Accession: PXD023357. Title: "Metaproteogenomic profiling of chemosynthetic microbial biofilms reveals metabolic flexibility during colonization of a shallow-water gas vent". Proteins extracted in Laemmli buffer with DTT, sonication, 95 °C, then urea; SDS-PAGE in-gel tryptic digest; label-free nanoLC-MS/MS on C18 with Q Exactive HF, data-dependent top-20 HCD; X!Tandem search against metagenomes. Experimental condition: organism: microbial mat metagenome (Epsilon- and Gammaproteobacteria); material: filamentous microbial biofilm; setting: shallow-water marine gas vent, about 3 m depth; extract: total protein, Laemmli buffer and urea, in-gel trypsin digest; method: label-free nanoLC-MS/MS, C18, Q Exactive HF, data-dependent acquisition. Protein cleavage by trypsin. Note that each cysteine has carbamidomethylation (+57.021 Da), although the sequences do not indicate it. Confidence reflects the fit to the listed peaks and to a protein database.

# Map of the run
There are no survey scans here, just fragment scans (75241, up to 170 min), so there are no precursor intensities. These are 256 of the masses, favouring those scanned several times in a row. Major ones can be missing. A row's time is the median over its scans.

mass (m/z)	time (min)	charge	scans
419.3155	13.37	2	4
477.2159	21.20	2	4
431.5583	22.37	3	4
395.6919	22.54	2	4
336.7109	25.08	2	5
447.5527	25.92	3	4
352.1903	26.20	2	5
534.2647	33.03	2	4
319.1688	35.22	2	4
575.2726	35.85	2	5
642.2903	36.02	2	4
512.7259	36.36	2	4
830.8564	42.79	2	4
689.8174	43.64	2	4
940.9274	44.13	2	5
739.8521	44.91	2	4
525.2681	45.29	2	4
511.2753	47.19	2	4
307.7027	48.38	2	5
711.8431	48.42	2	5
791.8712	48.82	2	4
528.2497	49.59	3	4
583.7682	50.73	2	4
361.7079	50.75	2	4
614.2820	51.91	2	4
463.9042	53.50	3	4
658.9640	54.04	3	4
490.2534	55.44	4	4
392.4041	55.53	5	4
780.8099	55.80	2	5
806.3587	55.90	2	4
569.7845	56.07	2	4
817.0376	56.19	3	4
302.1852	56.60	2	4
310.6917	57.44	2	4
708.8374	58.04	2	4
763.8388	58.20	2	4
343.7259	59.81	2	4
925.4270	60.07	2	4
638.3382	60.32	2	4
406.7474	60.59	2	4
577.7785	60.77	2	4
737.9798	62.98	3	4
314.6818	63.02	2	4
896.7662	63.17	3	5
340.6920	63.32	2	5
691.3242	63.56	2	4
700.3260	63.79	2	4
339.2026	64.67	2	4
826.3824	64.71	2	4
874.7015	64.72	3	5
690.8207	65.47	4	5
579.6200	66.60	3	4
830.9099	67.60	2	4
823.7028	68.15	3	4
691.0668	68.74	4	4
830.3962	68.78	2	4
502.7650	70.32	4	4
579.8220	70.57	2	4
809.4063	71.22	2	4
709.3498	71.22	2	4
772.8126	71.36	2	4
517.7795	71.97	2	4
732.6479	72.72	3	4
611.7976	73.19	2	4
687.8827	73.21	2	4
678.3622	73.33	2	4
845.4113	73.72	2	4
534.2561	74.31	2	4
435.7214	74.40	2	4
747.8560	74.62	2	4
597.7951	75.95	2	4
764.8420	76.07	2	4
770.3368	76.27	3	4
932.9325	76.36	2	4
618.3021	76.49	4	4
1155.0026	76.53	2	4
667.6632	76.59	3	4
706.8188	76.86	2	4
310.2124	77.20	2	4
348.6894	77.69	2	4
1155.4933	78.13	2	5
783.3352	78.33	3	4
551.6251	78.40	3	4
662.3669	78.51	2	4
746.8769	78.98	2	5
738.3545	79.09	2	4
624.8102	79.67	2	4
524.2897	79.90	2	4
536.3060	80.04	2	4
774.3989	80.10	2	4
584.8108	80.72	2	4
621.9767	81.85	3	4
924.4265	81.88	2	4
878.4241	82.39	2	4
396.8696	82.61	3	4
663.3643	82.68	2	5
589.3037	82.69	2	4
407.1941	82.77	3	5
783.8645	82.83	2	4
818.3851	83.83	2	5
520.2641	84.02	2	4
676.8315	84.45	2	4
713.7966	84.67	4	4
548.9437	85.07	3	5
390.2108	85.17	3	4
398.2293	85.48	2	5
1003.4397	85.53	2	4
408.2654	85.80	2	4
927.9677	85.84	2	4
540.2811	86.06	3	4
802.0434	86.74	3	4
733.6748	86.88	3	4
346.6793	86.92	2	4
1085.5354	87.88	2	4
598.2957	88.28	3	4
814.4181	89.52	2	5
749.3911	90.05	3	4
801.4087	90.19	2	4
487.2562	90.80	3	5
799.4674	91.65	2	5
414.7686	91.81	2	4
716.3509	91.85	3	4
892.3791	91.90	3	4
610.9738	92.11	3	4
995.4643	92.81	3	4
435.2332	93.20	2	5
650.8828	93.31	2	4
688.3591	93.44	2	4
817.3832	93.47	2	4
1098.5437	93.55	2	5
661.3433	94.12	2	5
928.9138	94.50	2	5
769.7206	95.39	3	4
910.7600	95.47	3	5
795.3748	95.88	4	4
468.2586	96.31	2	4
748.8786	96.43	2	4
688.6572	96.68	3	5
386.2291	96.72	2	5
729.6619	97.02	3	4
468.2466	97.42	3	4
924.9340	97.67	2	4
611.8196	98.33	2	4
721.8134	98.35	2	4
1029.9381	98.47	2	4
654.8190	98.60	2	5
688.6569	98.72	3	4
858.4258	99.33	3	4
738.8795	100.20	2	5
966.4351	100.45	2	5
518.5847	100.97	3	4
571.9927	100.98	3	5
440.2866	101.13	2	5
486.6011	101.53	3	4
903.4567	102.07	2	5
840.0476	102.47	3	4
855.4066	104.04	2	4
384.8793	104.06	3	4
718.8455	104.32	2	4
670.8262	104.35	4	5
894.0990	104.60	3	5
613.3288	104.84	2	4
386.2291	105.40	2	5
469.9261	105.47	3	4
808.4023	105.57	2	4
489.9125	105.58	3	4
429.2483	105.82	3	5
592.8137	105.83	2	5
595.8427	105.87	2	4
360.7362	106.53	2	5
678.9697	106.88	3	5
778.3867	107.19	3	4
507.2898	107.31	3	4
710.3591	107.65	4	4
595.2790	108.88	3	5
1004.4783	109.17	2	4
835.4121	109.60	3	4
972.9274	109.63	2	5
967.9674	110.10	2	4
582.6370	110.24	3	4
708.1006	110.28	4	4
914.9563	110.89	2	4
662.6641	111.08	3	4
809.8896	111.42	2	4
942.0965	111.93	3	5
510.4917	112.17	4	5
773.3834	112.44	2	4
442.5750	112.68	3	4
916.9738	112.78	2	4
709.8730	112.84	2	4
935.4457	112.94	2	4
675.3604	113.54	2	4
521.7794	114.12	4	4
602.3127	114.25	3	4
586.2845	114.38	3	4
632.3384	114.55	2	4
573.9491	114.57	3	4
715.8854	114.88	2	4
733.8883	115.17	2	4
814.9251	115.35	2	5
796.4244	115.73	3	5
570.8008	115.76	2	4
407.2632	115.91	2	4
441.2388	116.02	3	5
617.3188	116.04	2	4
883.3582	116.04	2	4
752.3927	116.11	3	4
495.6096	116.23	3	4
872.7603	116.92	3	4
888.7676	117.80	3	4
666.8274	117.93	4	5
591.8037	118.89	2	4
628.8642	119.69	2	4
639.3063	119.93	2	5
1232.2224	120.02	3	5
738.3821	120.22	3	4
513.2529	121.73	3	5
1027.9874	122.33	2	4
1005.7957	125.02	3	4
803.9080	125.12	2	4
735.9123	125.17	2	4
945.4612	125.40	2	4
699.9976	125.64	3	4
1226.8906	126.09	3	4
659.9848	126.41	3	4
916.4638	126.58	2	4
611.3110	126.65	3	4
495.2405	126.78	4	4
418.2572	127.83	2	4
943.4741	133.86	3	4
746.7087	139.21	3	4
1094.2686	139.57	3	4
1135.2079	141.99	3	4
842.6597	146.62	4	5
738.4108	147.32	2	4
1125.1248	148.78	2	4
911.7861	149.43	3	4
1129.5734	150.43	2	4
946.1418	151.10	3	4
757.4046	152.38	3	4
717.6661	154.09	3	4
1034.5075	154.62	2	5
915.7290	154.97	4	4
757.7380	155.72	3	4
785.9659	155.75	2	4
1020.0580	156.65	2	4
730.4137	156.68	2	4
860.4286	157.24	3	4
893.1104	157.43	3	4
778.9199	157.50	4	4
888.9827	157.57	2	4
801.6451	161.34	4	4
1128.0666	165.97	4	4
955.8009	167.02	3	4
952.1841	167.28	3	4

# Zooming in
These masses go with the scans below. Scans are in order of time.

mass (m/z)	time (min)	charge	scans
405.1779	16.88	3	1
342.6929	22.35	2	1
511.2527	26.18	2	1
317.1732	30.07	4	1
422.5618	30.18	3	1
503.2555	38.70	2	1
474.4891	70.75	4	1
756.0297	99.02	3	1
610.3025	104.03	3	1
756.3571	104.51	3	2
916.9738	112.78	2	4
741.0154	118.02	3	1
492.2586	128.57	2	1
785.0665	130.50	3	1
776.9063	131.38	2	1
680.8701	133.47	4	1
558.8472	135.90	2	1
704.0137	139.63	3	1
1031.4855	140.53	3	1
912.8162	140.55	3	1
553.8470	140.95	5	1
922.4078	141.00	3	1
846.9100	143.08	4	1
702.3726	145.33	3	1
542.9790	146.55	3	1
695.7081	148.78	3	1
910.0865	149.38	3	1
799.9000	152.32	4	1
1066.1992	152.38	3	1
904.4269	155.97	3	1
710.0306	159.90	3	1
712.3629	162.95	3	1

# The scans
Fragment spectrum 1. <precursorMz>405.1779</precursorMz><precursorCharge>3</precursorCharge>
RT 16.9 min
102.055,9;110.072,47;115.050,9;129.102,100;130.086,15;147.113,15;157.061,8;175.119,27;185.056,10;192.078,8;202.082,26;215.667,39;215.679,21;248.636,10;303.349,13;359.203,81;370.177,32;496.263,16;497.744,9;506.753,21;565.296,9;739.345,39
Assignment: SNSGEGGEHPSR
Probability: 90%
Interpreted peaks: 102.06 immonium E | 110.07 immonium H | 115.05 internal GG | 175.12 y1 | 185.06 b2-NH3 | 202.08 b2 | 248.64 y4²⁺ | 359.20 y3 | 370.18 y7²⁺ | 496.26 y4 | 739.35 y7

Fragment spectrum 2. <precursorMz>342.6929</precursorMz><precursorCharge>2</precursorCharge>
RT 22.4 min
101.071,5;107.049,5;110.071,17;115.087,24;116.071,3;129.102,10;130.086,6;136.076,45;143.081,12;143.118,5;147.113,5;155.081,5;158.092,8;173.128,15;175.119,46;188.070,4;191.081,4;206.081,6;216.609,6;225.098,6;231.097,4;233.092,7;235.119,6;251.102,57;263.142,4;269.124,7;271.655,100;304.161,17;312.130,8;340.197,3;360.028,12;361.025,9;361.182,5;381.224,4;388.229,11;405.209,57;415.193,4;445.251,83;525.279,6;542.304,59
Assignment: AAPGNVR
Probability: 60%
Interpreted peaks: 115.09 a2 | 143.08 b2 | 155.08 internal PG | 158.09 y1-NH3 | 175.12 y1 | 263.14 y5-NH3²⁺ | 269.12 internal PGN | 271.66 y5²⁺ | 388.23 y3 | 445.25 y4 | 525.28 y5-NH3 | 542.30 y5

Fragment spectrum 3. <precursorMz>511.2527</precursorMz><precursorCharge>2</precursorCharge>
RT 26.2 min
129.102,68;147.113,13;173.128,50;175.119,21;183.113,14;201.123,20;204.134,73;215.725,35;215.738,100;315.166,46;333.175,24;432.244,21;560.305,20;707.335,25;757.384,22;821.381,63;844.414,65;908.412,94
Assignment: ISNM[Oxidation]QVEGK
Probability: 99%
Interpreted peaks: 129.10 y1-H2O | 147.11 y1 | 173.13 a2 | 183.11 b2-H2O | 201.12 b2 | 204.13 y2 | 315.17 b3 | 333.18 y3 | 432.24 y4 | 560.31 y5 | 707.34 y6 | 757.38 y7-CH4SO | 821.38 y7 | 844.41 y8-CH4SO | 908.41 y8

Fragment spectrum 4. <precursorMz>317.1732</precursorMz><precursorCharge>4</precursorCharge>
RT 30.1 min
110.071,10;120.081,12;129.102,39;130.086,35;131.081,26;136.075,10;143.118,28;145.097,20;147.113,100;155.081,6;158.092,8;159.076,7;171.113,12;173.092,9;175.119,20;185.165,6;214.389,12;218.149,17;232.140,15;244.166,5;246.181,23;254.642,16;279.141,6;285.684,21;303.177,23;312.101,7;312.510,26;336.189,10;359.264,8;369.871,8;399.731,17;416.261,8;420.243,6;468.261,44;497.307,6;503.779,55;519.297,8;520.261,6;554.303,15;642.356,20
Assignment: SATAHRPELAGR
Probability: 99%
Interpreted peaks: 110.07 immonium H | 131.08 a2 | 145.10 internal AT-CO | 155.08 internal AT-H2O | 158.09 y1-NH3 | 159.08 b2 | 173.09 internal AT | 175.12 y1 | 232.14 y2 | 303.18 y3 | 312.51 y8³⁺ | 336.19 y9³⁺ | 369.87 y10³⁺ | 399.73 y7²⁺ | 416.26 y4 | 468.26 y8²⁺ | 503.78 y9²⁺ | 520.26 internal HRPE | 554.30 y10²⁺ | 642.36 y6

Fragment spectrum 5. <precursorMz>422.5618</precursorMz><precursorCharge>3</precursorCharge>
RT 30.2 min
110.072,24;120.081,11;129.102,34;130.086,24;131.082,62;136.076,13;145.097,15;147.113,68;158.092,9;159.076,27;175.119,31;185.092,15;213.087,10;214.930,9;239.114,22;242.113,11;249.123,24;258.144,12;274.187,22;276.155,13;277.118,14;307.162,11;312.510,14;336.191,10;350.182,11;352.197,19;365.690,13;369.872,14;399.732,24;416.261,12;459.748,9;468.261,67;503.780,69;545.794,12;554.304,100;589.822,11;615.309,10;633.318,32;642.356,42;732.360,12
Same neutral mass as scan 4, in a different charge state and at about the same time. The peaks in common include that scan's y4, y6, y7²⁺, y8²⁺, y9²⁺, y9³⁺, y10²⁺ and y10³⁺.
Assignment: SATAHRPELAGR
Probability: 99%
Interpreted peaks: 110.07 immonium H | 131.08 a2 | 158.09 y1-NH3 | 159.08 b2 | 175.12 y1 | 242.11 b3-H2O | 336.19 y9³⁺ | 369.87 y10³⁺ | 399.73 y7²⁺ | 416.26 y4 | 459.75 y8-NH3²⁺ | 468.26 y8²⁺ | 503.78 y9²⁺ | 545.79 y10-NH3²⁺ | 554.30 y10²⁺ | 589.82 y11²⁺ | 642.36 y6

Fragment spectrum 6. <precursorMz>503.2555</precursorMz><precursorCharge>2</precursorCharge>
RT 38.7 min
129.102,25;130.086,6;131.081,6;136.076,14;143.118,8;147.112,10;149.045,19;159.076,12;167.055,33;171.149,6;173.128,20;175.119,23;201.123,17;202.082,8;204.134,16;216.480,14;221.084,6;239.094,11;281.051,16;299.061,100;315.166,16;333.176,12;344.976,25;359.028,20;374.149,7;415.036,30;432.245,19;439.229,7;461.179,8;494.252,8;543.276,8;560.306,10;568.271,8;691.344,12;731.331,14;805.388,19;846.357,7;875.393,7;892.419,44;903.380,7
Relative to scan 3, this peptide measures about 15.99 Da lighter. The peaks in common include that scan's b2, b3, y1, y2, y3, y4 and y5. Shifted by that mass: that scan's y6 to 691.34, y7 to 805.39, y8 to 892.42.
Assignment: ISNMQVEGK
Probability: 99%
Interpreted peaks: 129.10 y1-H2O | 130.09 y1-NH3 | 147.11 y1 | 173.13 a2 | 201.12 b2 | 204.13 y2 | 315.17 b3 | 333.18 y3 | 374.15 internal NMQ | 432.25 y4 | 461.18 internal SNMQ | 494.25 precursor-H2O²⁺ | 543.28 y5-NH3 | 560.31 y5 | 691.34 y6 | 805.39 y7 | 875.39 y8-NH3 | 892.42 y8

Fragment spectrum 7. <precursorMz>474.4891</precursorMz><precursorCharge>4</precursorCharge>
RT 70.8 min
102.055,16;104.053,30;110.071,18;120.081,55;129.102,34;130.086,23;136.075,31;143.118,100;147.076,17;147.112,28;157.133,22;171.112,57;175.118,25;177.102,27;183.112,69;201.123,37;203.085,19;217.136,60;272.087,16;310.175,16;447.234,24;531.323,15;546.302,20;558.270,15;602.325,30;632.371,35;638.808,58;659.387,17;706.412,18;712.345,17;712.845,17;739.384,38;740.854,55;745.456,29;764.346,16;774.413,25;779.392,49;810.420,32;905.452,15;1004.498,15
Assignment: VAMIGFGSQGHAHAENLR
Probability: 99%
Interpreted peaks: 102.06 immonium E | 104.05 immonium M | 110.07 immonium H | 120.08 immonium F | 143.12 a2 | 171.11 b2 | 175.12 y1 | 203.09 internal AM | 558.27 y10-NH3²⁺ | 602.33 y5 | 638.81 y12²⁺ | 712.35 y13²⁺ | 712.85 y13²⁺+i | 739.38 y6 | 740.85 y14²⁺ | 810.42 y7 | 1004.50 y9

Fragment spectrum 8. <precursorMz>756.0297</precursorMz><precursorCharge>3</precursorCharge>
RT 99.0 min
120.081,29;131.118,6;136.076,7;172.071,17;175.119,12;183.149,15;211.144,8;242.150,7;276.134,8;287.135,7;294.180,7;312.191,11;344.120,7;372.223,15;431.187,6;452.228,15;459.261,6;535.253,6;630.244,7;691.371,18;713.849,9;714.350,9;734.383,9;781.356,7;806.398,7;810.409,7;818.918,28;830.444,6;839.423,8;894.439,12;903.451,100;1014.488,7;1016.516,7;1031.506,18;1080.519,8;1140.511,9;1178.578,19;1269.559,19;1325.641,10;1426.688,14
Assignment: NGGDTGQPITFFQPDSETAKR
Probability: 99%
Interpreted peaks: 120.08 immonium F | 172.07 b2 | 175.12 y1 | 183.15 internal PI-CO | 211.14 internal PI | 276.13 internal FQ | 287.14 internal TGQ | 294.18 internal PIT-H2O | 312.19 internal PIT | 344.12 b4 | 452.23 y8²⁺ | 459.26 internal PITF | 630.24 b7 | 691.37 y6 | 713.85 y12²⁺ | 714.35 y12²⁺+i | 734.38 internal PITFFQ | 806.40 y7 | 810.41 y14-NH3²⁺ | 818.92 y14²⁺ | 903.45 y8 | 1014.49 y9-NH3 | 1031.51 y9 | 1178.58 y10 | 1325.64 y11 | 1426.69 y12

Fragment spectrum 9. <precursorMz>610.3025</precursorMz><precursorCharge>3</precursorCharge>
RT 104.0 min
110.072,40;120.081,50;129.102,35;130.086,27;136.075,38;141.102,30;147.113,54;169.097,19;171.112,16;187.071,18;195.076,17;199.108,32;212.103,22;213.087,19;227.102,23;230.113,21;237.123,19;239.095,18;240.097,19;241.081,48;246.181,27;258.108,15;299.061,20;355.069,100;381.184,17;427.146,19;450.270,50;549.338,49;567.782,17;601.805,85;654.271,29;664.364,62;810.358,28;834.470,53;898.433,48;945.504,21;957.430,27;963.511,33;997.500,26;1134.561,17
Assignment: VPTYAYHVSGEYAMLK
Probability: 90%
Interpreted peaks: 110.07 immonium H | 129.10 y1-H2O | 130.09 y1-NH3 | 136.08 immonium Y | 147.11 y1 | 567.78 y10²⁺ | 898.43 y8 | 997.50 y9 | 1134.56 y10

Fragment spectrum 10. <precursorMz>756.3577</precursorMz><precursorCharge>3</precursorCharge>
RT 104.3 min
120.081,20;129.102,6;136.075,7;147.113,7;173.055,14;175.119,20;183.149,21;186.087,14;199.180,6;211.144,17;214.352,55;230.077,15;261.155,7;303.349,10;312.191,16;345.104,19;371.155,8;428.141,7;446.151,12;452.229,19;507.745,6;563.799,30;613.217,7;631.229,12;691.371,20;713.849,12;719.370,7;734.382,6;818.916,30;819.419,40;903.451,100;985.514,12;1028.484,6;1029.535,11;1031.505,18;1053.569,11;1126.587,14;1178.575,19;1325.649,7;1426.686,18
Relative to scan 8, the neutral mass is about 0.98 Da heavier. Shared peaks include that scan's y8, y8²⁺, y9, y10, y11, y12, y12²⁺ and y14²⁺. Moved by the same mass: scan 8's b2 to 173.06, b4 to 345.10, b7 to 631.23.
Assignment: N[Deamidated]GGDTGQPITFFQPDSETAKR
Probability: 98%
Interpreted peaks: 120.08 immonium F | 173.06 b2 | 175.12 y1 | 183.15 internal PI-CO | 186.09 internal GQ | 211.14 internal PI | 230.08 b3 | 312.19 internal PIT | 345.10 b4 | 428.14 b5-H2O | 446.15 b5 | 452.23 y8²⁺ | 507.75 y9-NH3²⁺ | 613.22 b7-H2O | 631.23 b7 | 691.37 y6 | 713.85 y12²⁺ | 734.38 internal PITFFQ | 818.92 y14²⁺ | 819.42 y14²⁺+i | 903.45 y8 | 1031.51 y9 | 1178.58 y10 | 1325.65 y11 | 1426.69 y12

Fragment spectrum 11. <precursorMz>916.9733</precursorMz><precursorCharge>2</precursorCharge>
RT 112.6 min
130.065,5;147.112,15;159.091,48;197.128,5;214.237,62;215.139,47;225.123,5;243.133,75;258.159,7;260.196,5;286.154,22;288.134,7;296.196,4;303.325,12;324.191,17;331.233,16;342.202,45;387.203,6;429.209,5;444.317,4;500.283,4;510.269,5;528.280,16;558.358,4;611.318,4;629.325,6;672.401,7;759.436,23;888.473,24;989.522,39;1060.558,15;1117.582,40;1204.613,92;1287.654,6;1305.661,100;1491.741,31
Assignment: EIVWTSGATESNNLAIK
Probability: 99%
Interpreted peaks: 147.11 y1 | 159.09 immonium W | 215.14 a2 | 225.12 b2-H2O | 243.13 b2 | 258.16 internal VW-CO | 260.20 y2 | 286.15 internal VW | 288.13 internal WT | 324.19 b3-H2O | 331.23 y3 | 342.20 b3 | 387.20 internal VWT | 429.21 internal SNNL | 444.32 y4 | 500.28 a4 | 510.27 b4-H2O | 528.28 b4 | 558.36 y5 | 611.32 b5-H2O | 629.33 b5 | 672.40 y6 | 759.44 y7 | 888.47 y8 | 989.52 y9 | 1060.56 y10 | 1117.58 y11 | 1204.61 y12 | 1287.65 y13-H2O | 1305.66 y13 | 1491.74 y14

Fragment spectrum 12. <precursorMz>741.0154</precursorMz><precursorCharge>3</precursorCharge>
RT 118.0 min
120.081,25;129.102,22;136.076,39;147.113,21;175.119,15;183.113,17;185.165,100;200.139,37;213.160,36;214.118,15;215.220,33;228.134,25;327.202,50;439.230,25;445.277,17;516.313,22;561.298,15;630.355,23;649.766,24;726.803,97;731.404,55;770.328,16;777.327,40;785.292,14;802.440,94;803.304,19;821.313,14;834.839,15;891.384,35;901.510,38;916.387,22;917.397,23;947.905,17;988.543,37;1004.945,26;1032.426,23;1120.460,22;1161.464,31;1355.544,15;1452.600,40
Assignment: IVNLLDTPGHEDFSEDTYR
Probability: 98%
Interpreted peaks: 120.08 immonium F | 136.08 immonium Y | 175.12 y1 | 185.17 a2 | 200.14 internal NL-CO | 213.16 b2 | 214.12 internal VN | 228.13 internal NL | 327.20 b3 | 439.23 y3 | 649.77 y10²⁺ | 726.80 y12²⁺ | 770.33 y6 | 777.33 y13²⁺ | 834.84 y14²⁺ | 891.38 y15²⁺ | 917.40 y7 | 1004.95 y17²⁺ | 1032.43 y8 | 1161.46 y9 | 1355.54 y11 | 1452.60 y12

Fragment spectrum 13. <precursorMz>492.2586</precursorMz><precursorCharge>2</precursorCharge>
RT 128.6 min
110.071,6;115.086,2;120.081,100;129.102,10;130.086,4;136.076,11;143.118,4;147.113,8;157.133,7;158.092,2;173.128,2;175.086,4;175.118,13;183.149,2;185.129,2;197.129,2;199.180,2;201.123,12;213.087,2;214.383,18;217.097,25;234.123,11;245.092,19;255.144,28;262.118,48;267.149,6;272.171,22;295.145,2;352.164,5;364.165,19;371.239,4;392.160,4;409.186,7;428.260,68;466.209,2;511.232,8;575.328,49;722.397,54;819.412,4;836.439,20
Assignment: FNFFGVPR
Probability: 99%
Interpreted peaks: 120.08 immonium F | 158.09 y1-NH3 | 175.12 y1 | 197.13 internal VP | 234.12 a2 | 245.09 b2-NH3 | 255.14 y2-NH3 | 262.12 b2 | 267.15 internal FF-CO | 272.17 y2 | 295.15 internal FF | 352.16 internal FFG | 371.24 y3 | 392.16 b3-NH3 | 409.19 b3 | 428.26 y4 | 466.21 internal NFFG | 575.33 y5 | 722.40 y6 | 819.41 y7-NH3 | 836.44 y7

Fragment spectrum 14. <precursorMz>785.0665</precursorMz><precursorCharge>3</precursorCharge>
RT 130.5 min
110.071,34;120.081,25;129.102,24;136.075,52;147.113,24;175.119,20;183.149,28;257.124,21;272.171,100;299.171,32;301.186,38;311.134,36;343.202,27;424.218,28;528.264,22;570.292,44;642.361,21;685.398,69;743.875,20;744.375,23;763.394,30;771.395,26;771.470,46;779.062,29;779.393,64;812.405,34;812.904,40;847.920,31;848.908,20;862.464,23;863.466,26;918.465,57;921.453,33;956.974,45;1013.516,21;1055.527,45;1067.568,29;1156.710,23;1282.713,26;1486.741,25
Assignment: QGAALAFAHGFNIHFEQIT[Formyl]PR
Probability: 85%
Interpreted peaks: 110.07 immonium H | 120.08 immonium F | 175.12 y1 | 257.12 b3 | 272.17 y2 | 311.13 b4-NH3 | 424.22 b5-NH3 | 528.26 y8²⁺ | 642.36 y5 | 743.88 y12²⁺ | 744.38 y12²⁺+i | 771.40 y6 | 779.06 precursor-H2O³⁺ | 779.39 precursor-NH3³⁺ | 812.41 y13²⁺ | 812.90 y13²⁺+i | 847.92 y14²⁺ | 918.47 y7 | 921.45 y15²⁺ | 956.97 y16²⁺ | 1013.52 y17²⁺ | 1055.53 y8 | 1486.74 y12

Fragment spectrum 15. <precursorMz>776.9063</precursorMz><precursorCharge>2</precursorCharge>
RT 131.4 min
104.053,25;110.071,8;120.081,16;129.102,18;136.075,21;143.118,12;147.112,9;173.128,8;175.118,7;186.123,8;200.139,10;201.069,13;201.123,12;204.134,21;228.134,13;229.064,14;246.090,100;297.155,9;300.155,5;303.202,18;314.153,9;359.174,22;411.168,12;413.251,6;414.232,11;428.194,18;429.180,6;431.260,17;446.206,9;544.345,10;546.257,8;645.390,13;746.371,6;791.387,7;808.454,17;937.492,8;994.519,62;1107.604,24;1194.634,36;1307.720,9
Assignment: MNLSLGEYTLQVGK
Probability: 99%
Interpreted peaks: 104.05 immonium M | 129.10 y1-H2O | 136.08 immonium Y | 147.11 y1 | 173.13 internal LS-CO | 186.12 y2-H2O | 200.14 internal NL-CO | 201.12 internal LS | 204.13 y2 | 228.13 internal NL | 229.06 b2-NH3 | 246.09 b2 | 300.16 internal LGE | 303.20 y3 | 359.17 b3 | 413.25 y4-H2O | 414.23 y4-NH3 | 428.19 b4-H2O | 429.18 b4-NH3 | 431.26 y4 | 446.21 b4 | 544.35 y5 | 645.39 y6 | 808.45 y7 | 937.49 y8 | 994.52 y9 | 1107.60 y10 | 1194.63 y11 | 1307.72 y12

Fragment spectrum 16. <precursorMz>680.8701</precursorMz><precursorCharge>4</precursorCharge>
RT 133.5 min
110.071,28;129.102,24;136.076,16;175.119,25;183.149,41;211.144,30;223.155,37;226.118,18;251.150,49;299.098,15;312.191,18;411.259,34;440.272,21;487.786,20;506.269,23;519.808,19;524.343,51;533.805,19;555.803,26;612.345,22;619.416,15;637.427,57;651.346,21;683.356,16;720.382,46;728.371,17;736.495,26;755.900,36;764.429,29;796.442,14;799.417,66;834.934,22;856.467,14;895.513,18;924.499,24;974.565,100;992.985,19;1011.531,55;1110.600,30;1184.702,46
Assignment: TPLVILVN[Deamidated]GGSASASEIVSGALQDHKR
Probability: 90%
Interpreted peaks: 110.07 immonium H | 175.12 y1 | 183.15 internal PL-CO | 211.14 internal PL | 312.19 b3 | 411.26 b4 | 440.27 y3 | 506.27 y9²⁺ | 524.34 b5 | 555.80 y10²⁺ | 612.35 y11²⁺ | 619.42 b6-H2O | 637.43 b6 | 683.36 y5 | 720.38 y13²⁺ | 736.50 b7 | 755.90 y14²⁺ | 796.44 y6 | 799.42 y15²⁺ | 834.93 y16²⁺ | 924.50 y8 | 992.99 y20²⁺ | 1011.53 y9 | 1110.60 y10

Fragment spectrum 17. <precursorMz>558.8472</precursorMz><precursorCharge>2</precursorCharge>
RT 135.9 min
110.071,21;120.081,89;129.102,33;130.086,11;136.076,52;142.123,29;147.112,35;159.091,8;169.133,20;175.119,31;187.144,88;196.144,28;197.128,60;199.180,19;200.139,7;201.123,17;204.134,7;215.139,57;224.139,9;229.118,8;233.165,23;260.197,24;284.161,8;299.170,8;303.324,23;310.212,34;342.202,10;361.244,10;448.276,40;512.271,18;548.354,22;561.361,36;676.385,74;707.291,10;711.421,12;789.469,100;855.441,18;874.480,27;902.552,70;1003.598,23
Assignment: LTILDISTLK
Probability: 99%
Interpreted peaks: 129.10 y1-H2O | 130.09 y1-NH3 | 147.11 y1 | 187.14 a2 | 197.13 b2-H2O | 201.12 internal IS | 215.14 b2 | 229.12 internal LD | 260.20 y2 | 310.21 b3-H2O | 342.20 internal ILD | 361.24 y3 | 448.28 y4 | 561.36 y5 | 676.39 y6 | 789.47 y7 | 902.55 y8 | 1003.60 y9

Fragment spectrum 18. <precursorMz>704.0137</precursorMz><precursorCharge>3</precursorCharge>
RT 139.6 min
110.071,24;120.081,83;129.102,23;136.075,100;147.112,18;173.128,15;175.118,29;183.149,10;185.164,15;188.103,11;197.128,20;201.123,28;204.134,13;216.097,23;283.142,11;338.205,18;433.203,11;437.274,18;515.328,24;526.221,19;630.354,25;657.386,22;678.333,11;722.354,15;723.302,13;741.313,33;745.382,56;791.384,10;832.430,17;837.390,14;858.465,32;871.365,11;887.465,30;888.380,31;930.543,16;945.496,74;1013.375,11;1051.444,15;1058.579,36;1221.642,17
Assignment: QGDPGASQFYLSLDDNLLR isolated at M+1
Probability: 99%
Interpreted peaks: 120.08 immonium F | 136.08 immonium Y | 173.13 internal LS-CO | 175.12 y1 | 188.10 internal SQ-CO | 201.12 internal LS | 216.10 internal SQ | 515.33 y4 | 526.22 b6 | 630.35 y5 | 723.30 b8-H2O | 741.31 b8 | 745.38 y6 | 858.47 y7 | 888.38 b9 | 945.50 y8 | 1051.44 b10 | 1058.58 y9 | 1221.64 y10

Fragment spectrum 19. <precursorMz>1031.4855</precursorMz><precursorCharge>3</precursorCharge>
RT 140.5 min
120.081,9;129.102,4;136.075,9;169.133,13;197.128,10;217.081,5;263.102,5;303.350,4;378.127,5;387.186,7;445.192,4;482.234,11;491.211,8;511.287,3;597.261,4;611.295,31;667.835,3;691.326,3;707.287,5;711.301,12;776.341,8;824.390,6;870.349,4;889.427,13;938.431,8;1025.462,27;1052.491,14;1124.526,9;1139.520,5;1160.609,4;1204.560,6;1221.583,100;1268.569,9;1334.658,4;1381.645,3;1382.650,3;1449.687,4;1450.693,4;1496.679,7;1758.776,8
Assignment: unassigned

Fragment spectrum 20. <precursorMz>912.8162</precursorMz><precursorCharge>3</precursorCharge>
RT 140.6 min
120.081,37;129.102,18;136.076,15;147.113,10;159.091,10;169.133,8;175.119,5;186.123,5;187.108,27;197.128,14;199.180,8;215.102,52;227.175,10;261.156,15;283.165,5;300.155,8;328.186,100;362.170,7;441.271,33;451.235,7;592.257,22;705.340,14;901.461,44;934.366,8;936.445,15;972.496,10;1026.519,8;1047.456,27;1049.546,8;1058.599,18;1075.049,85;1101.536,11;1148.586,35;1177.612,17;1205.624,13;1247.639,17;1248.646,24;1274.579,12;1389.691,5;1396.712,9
Assignment: DVLLFPAMRPEAPVVEAPVISDENK
Probability: 99%
Interpreted peaks: 120.08 immonium F | 129.10 y1-H2O | 147.11 y1 | 169.13 internal PV-CO | 187.11 a2 | 197.13 internal PV | 199.18 internal LL-CO | 215.10 b2 | 227.18 internal LL | 261.16 y2 | 300.16 internal VEA | 328.19 b3 | 441.27 b4 | 451.24 y8²⁺ | 592.26 y5 | 705.34 y6 | 901.46 y8 | 972.50 y9 | 1026.52 y19²⁺ | 1075.05 y20²⁺ | 1101.54 y10 | 1148.59 y21²⁺

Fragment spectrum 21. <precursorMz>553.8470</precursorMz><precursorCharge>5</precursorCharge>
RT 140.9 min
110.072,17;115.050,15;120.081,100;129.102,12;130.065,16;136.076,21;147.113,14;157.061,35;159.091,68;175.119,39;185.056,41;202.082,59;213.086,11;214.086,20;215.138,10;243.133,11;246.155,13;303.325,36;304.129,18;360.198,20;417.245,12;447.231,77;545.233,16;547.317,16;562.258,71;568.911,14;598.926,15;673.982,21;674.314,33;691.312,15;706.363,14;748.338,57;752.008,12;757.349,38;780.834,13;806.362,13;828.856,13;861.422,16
Assignment: SNFM[Oxidation]SYLIHSVWQQEIWDSNAR with a calcium ion in place of two protons (+37.947 Da) (unlocalised)
Probability: 80%
Interpreted peaks: 110.07 immonium H | 120.08 immonium F | 136.08 immonium Y | 159.09 immonium W | 175.12 y1 | 185.06 b2-NH3 | 202.08 b2 | 246.16 y2 | 360.20 y3 | 447.23 y4 | 545.23 y5-NH3 | 562.26 y5 | 673.98 y16³⁺ | 674.31 y16³⁺+i | 748.34 y6 | 757.35 y18³⁺ | 806.36 y19³⁺ | 828.86 y13²⁺ | 861.42 y7

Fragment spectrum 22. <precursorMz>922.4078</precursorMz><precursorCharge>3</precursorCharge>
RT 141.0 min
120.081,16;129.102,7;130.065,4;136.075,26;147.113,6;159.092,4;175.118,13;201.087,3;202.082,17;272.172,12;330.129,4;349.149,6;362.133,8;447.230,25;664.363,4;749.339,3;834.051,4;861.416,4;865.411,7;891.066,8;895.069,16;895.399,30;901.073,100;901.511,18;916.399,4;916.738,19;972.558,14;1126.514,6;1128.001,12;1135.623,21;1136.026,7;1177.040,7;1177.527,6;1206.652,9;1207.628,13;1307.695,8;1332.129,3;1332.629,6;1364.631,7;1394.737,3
Assignment: SNFM[Oxidation]SYLIHSVWQQEIWDSNAR + a calcium ion in place of two protons (+37.947 Da) (site open)
Probability: 35%
Interpreted peaks: 120.08 immonium F | 136.08 immonium Y | 159.09 immonium W | 175.12 y1 | 202.08 b2 | 349.15 b3 | 447.23 y4 | 861.42 y7 | 901.07 precursor-CH4SO³⁺ | 916.40 precursor-H2O³⁺ | 916.74 precursor-NH3³⁺ | 1126.51 y18-H2O²⁺

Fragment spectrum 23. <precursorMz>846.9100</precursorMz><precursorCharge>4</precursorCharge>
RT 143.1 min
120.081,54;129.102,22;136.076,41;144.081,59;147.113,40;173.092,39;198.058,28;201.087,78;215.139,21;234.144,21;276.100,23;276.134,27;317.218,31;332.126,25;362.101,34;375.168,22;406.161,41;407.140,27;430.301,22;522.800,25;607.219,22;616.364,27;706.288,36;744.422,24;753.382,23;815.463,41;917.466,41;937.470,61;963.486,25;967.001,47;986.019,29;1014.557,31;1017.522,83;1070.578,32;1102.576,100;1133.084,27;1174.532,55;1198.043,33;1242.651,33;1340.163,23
Assignment: AEMM[Oxidation]QVMD[Methyl]DIGLTVMLGHHEVAMAQGEIGIK
Probability: 15%
Runners-up: AEMM[Oxidation]QVMDD[Methyl]IGLTVMLGHHEVAMAQGEIGIK [15%]; AEMM[Oxidation]QVMDDIGLTVMLGHHE[Methyl]VAMAQGEIGIK [5%]
Interpreted peaks (best match): 129.10 y1-H2O | 147.11 y1 | 173.09 a2 | 201.09 b2 | 317.22 y3 | 332.13 b3 | 375.17 internal M[Oxidation]QV | 407.14 internal MM[Oxidation]Q | 430.30 y4 | 607.22 b5 | 616.36 y6 | 706.29 b6 | 744.42 y7 | 815.46 y8 | 1340.16 y25²⁺

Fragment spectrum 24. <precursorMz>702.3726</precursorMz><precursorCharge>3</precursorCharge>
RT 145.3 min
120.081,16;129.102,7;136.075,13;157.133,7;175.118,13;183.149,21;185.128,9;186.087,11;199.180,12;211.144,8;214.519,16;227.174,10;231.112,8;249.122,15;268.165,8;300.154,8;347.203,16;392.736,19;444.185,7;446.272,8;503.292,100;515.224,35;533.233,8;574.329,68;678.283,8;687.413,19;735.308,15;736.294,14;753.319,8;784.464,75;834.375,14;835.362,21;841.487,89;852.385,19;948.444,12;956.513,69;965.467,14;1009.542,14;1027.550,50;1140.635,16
Assignment: unassigned

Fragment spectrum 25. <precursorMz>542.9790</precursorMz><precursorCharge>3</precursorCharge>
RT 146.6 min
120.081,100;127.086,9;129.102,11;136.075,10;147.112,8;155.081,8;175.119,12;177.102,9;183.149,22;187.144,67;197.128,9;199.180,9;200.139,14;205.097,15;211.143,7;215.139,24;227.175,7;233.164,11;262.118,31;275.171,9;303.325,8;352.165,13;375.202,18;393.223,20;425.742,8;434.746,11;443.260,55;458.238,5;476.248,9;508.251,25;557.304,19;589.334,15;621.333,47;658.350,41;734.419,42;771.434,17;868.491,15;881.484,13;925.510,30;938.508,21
Assignment: TIFNLLGPLTNPAGAK
Probability: 99%
Interpreted peaks: 120.08 immonium F | 127.09 internal GP-CO | 129.10 y1-H2O | 147.11 y1 | 155.08 internal GP | 183.15 internal PL-CO | 187.14 a2 | 197.13 b2-H2O | 199.18 internal LL-CO | 200.14 y2-H2O | 211.14 internal PL | 215.14 b2 | 227.18 internal LL | 262.12 internal FN | 275.17 y3 | 375.20 internal IFN | 425.74 y9-H2O²⁺ | 434.75 y9²⁺ | 443.26 y5 | 458.24 b4-H2O | 476.25 b4 | 557.30 y6 | 589.33 b5 | 658.35 y7 | 771.43 y8 | 868.49 y9 | 925.51 y10
Likely also present: FGFLLDAFR, 2+, precursor 543.29. Ions: 175.12 y1 | 205.10 b2 | 352.17 b3 | 393.22 y3 | 508.25 y4 | 621.33 y5 | 734.42 y6 | 881.48 y7 | 938.51 y8

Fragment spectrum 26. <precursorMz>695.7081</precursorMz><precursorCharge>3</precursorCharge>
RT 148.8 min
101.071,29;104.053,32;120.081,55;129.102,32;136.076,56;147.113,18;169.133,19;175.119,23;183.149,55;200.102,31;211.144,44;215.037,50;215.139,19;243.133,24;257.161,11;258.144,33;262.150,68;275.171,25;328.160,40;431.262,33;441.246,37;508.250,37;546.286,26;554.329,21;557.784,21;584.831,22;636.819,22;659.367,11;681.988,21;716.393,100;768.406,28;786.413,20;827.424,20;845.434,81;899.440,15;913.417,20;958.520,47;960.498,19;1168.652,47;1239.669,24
Assignment: KEQSVITMPLLEGLDGVQK
Probability: 90%
Interpreted peaks: 101.07 immonium Q | 104.05 immonium M | 129.10 y1-H2O | 147.11 y1 | 257.16 y2-H2O | 258.14 b2 | 275.17 y2 | 431.26 y4 | 546.29 y5 | 584.83 y11²⁺ | 659.37 y6 | 716.39 y7 | 827.42 y8-H2O | 845.43 y8 | 958.52 y9 | 1168.65 y11

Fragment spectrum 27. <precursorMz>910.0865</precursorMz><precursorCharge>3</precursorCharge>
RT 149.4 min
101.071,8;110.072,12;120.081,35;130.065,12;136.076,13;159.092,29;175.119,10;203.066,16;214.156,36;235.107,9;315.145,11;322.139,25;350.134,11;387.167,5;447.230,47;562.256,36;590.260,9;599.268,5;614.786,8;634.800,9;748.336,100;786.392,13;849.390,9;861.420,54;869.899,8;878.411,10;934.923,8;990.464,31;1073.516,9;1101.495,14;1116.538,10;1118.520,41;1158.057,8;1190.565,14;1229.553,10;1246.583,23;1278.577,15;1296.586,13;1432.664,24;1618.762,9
Assignment: SN[Deamidated]FM[Oxidation]SYLIHSVWQQEIWDSNAR
Probability: 98%
Interpreted peaks: 101.07 immonium Q | 110.07 immonium H | 120.08 immonium F | 136.08 immonium Y | 159.09 immonium W | 175.12 y1 | 203.07 b2 | 315.15 internal WQ | 322.14 a3 | 350.13 b3 | 447.23 y4 | 562.26 y5 | 590.26 b10-H2O²⁺ | 599.27 b10²⁺ | 614.79 y10-H2O²⁺ | 748.34 y6 | 861.42 y7 | 869.90 b14²⁺ | 878.41 y14²⁺ | 990.46 y8 | 1101.50 y9-NH3 | 1116.54 y18²⁺ | 1118.52 y9 | 1229.55 y10-NH3 | 1246.58 y10 | 1278.58 b11-H2O | 1296.59 b11 | 1432.66 y11 | 1618.76 y13

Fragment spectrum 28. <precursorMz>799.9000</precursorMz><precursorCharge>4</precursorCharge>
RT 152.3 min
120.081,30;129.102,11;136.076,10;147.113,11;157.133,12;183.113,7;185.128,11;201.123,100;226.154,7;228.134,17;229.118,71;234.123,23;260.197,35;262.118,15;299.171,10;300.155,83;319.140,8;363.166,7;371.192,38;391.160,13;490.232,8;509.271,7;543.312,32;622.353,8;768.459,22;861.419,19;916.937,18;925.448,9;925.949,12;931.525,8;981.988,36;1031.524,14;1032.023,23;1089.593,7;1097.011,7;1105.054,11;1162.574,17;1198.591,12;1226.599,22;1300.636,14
Assignment: DLAALNFGADFVLQSFCHTSAYPKPADIK
Probability: 99%
Interpreted peaks: 120.08 immonium F | 129.10 y1-H2O | 136.08 immonium Y | 147.11 y1 | 157.13 internal LA-CO | 185.13 internal LA | 201.12 a2 | 226.15 internal PK | 228.13 internal LN | 229.12 b2 | 234.12 internal NF-CO | 260.20 y2 | 262.12 internal NF | 299.17 internal ALN | 300.16 b3 | 319.14 internal NFG | 363.17 internal QSF | 371.19 b4 | 391.16 internal FGAD | 509.27 internal PKPAD | 543.31 y5 | 622.35 internal PKPADI | 768.46 y7 | 861.42 y15²⁺ | 916.94 y16-NH3²⁺ | 925.45 y16²⁺ | 925.95 y16²⁺+i | 931.53 y8 | 981.99 y17²⁺ | 1031.52 y18²⁺ | 1032.02 y18²⁺+i | 1089.59 y10 | 1105.05 y19²⁺ | 1162.57 y20²⁺ | 1226.60 y22²⁺

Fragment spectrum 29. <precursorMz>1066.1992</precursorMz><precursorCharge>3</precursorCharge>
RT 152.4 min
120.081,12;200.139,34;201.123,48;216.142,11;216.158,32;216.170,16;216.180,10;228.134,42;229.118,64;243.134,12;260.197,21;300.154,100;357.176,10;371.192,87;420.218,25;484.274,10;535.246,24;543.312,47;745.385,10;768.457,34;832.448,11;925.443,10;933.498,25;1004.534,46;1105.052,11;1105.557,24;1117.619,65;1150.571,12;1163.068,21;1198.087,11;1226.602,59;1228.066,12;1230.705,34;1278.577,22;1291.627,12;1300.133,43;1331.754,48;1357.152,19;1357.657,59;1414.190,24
Same neutral mass as scan 28, in a different charge state and at about the same time. Recurring here: that scan's b3, b4, y2, y5, y7, y16²⁺, y19²⁺ and y22²⁺.
Assignment: DLAALNFGADFVLQSFCHTSAYPKPADIK
Probability: 90%
Interpreted peaks: 120.08 immonium F | 200.14 internal LN-CO | 201.12 a2 | 228.13 internal LN | 229.12 b2 | 260.20 y2 | 300.15 b3 | 371.19 b4 | 484.27 b5 | 543.31 y5 | 745.39 b7 | 768.46 y7 | 925.44 y16²⁺ | 1105.05 y19²⁺ | 1105.56 y19²⁺+i | 1198.09 y21²⁺ | 1226.60 y22²⁺ | 1291.63 y23-NH3²⁺ | 1300.13 y23²⁺ | 1357.15 y24²⁺ | 1357.66 y24²⁺+i

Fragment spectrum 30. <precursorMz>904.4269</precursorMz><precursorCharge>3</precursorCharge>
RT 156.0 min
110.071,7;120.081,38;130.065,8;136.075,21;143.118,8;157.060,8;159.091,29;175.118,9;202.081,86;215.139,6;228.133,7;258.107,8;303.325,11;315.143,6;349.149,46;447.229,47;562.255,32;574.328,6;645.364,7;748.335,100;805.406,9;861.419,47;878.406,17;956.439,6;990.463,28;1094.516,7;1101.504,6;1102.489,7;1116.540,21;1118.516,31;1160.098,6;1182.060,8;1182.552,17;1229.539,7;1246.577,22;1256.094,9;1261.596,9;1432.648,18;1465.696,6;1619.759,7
Compared with scan 27, the neutral mass is about 16.98 Da lighter. Recurring here: that scan's y6, y7, y8, y9, y10, y11, y14²⁺ and y18²⁺.
Assignment: SNFMSYLIHSVWQQEIWDSNAR
Probability: 99%
Interpreted peaks: 110.07 immonium H | 120.08 immonium F | 136.08 immonium Y | 159.09 immonium W | 175.12 y1 | 202.08 b2 | 258.11 internal QE | 315.14 internal WQ | 349.15 b3 | 447.23 y4 | 562.26 y5 | 748.34 y6 | 861.42 y7 | 878.41 y14²⁺ | 990.46 y8 | 1116.54 y18²⁺ | 1118.52 y9 | 1182.06 y19²⁺ | 1182.55 y19²⁺+i | 1229.54 y10-NH3 | 1246.58 y10 | 1261.60 b11-H2O | 1432.65 y11 | 1465.70 b12

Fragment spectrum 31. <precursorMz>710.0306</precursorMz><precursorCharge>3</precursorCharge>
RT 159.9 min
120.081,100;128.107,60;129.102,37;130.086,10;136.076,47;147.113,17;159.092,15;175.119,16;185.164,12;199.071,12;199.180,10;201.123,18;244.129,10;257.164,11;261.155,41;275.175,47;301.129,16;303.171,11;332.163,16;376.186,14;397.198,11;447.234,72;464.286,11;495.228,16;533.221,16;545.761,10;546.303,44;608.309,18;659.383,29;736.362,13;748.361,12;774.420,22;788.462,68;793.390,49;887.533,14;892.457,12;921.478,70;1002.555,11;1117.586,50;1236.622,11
Assignment: LAM[Oxidation]YLQGVESVFDIVWNK
Probability: 99%
Interpreted peaks: 120.08 immonium F | 129.10 y1-H2O | 130.09 y1-NH3 | 136.08 immonium Y | 147.11 y1 | 159.09 immonium W | 244.13 y2-NH3 | 261.16 y2 | 301.13 internal WN | 332.16 b3 | 376.19 internal FDI | 447.23 y3 | 495.23 b4 | 546.30 y4 | 608.31 b5 | 659.38 y5 | 736.36 b6 | 774.42 y6 | 793.39 b7 | 892.46 b8 | 921.48 y7 | 1236.62 y10

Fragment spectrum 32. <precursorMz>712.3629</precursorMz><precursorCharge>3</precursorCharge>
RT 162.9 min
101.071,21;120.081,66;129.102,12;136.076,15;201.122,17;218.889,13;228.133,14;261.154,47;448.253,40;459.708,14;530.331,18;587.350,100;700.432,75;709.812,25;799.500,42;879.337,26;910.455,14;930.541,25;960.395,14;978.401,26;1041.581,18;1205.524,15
Assignment: VTDSETMDVVQMVLGGLVNK
Probability: 99%
Interpreted peaks: 101.07 immonium Q | 129.10 y1-H2O | 201.12 b2 | 228.13 internal VQ | 261.15 y2 | 530.33 y5 | 587.35 y6 | 700.43 y7 | 799.50 y8 | 879.34 b8 | 930.54 y9 | 960.40 b9-H2O | 978.40 b9 | 1041.58 y10-NH3 | 1205.52 b11

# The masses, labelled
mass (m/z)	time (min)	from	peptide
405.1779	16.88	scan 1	SNSGEGGEHPSR
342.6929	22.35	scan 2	AAPGNVR (uncertain)
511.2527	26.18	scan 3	ISNM[Oxidation]QVEGK
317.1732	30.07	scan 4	SATAHRPELAGR
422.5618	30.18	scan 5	SATAHRPELAGR
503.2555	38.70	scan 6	ISNMQVEGK
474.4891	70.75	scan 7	VAMIGFGSQGHAHAENLR
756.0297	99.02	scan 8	NGGDTGQPITFFQPDSETAKR
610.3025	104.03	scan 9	VPTYAYHVSGEYAMLK
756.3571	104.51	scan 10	N[Deamidated]GGDTGQPITFFQPDSETAKR
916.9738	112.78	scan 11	EIVWTSGATESNNLAIK
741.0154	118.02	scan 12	IVNLLDTPGHEDFSEDTYR
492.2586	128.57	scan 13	FNFFGVPR
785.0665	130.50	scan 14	QGAALAFAHGFNIHFEQIT[Formyl]PR
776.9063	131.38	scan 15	MNLSLGEYTLQVGK
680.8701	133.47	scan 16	TPLVILVN[Deamidated]GGSASASEIVSGALQDHKR
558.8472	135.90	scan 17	LTILDISTLK
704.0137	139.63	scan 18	QGDPGASQFYLSLDDNLLR isolated at M+1
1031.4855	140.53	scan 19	not assigned
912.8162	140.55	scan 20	DVLLFPAMRPEAPVVEAPVISDENK
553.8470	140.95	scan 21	SNFM[Oxidation]SYLIHSVWQQEIWDSNAR and a calcium ion in place of two protons (+37.947 Da), position not fixed by the fragments (uncertain)
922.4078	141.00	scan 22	SNFM[Oxidation]SYLIHSVWQQEIWDSNAR + a calcium ion in place of two protons (+37.947 Da) (site open) (only a guess)
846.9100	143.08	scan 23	AEMM[Oxidation]QVMD[Methyl]DIGLTVMLGHHEVAMAQGEIGIK (only a guess)
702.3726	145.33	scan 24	not assigned
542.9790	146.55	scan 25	TIFNLLGPLTNPAGAK
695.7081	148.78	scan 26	KEQSVITMPLLEGLDGVQK
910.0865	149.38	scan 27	SN[Deamidated]FM[Oxidation]SYLIHSVWQQEIWDSNAR
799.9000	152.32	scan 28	DLAALNFGADFVLQSFCHTSAYPKPADIK
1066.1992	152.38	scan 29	DLAALNFGADFVLQSFCHTSAYPKPADIK
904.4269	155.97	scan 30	SNFMSYLIHSVWQQEIWDSNAR
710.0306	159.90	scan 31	LAM[Oxidation]YLQGVESVFDIVWNK
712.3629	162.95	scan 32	VTDSETMDVVQMVLGGLVNK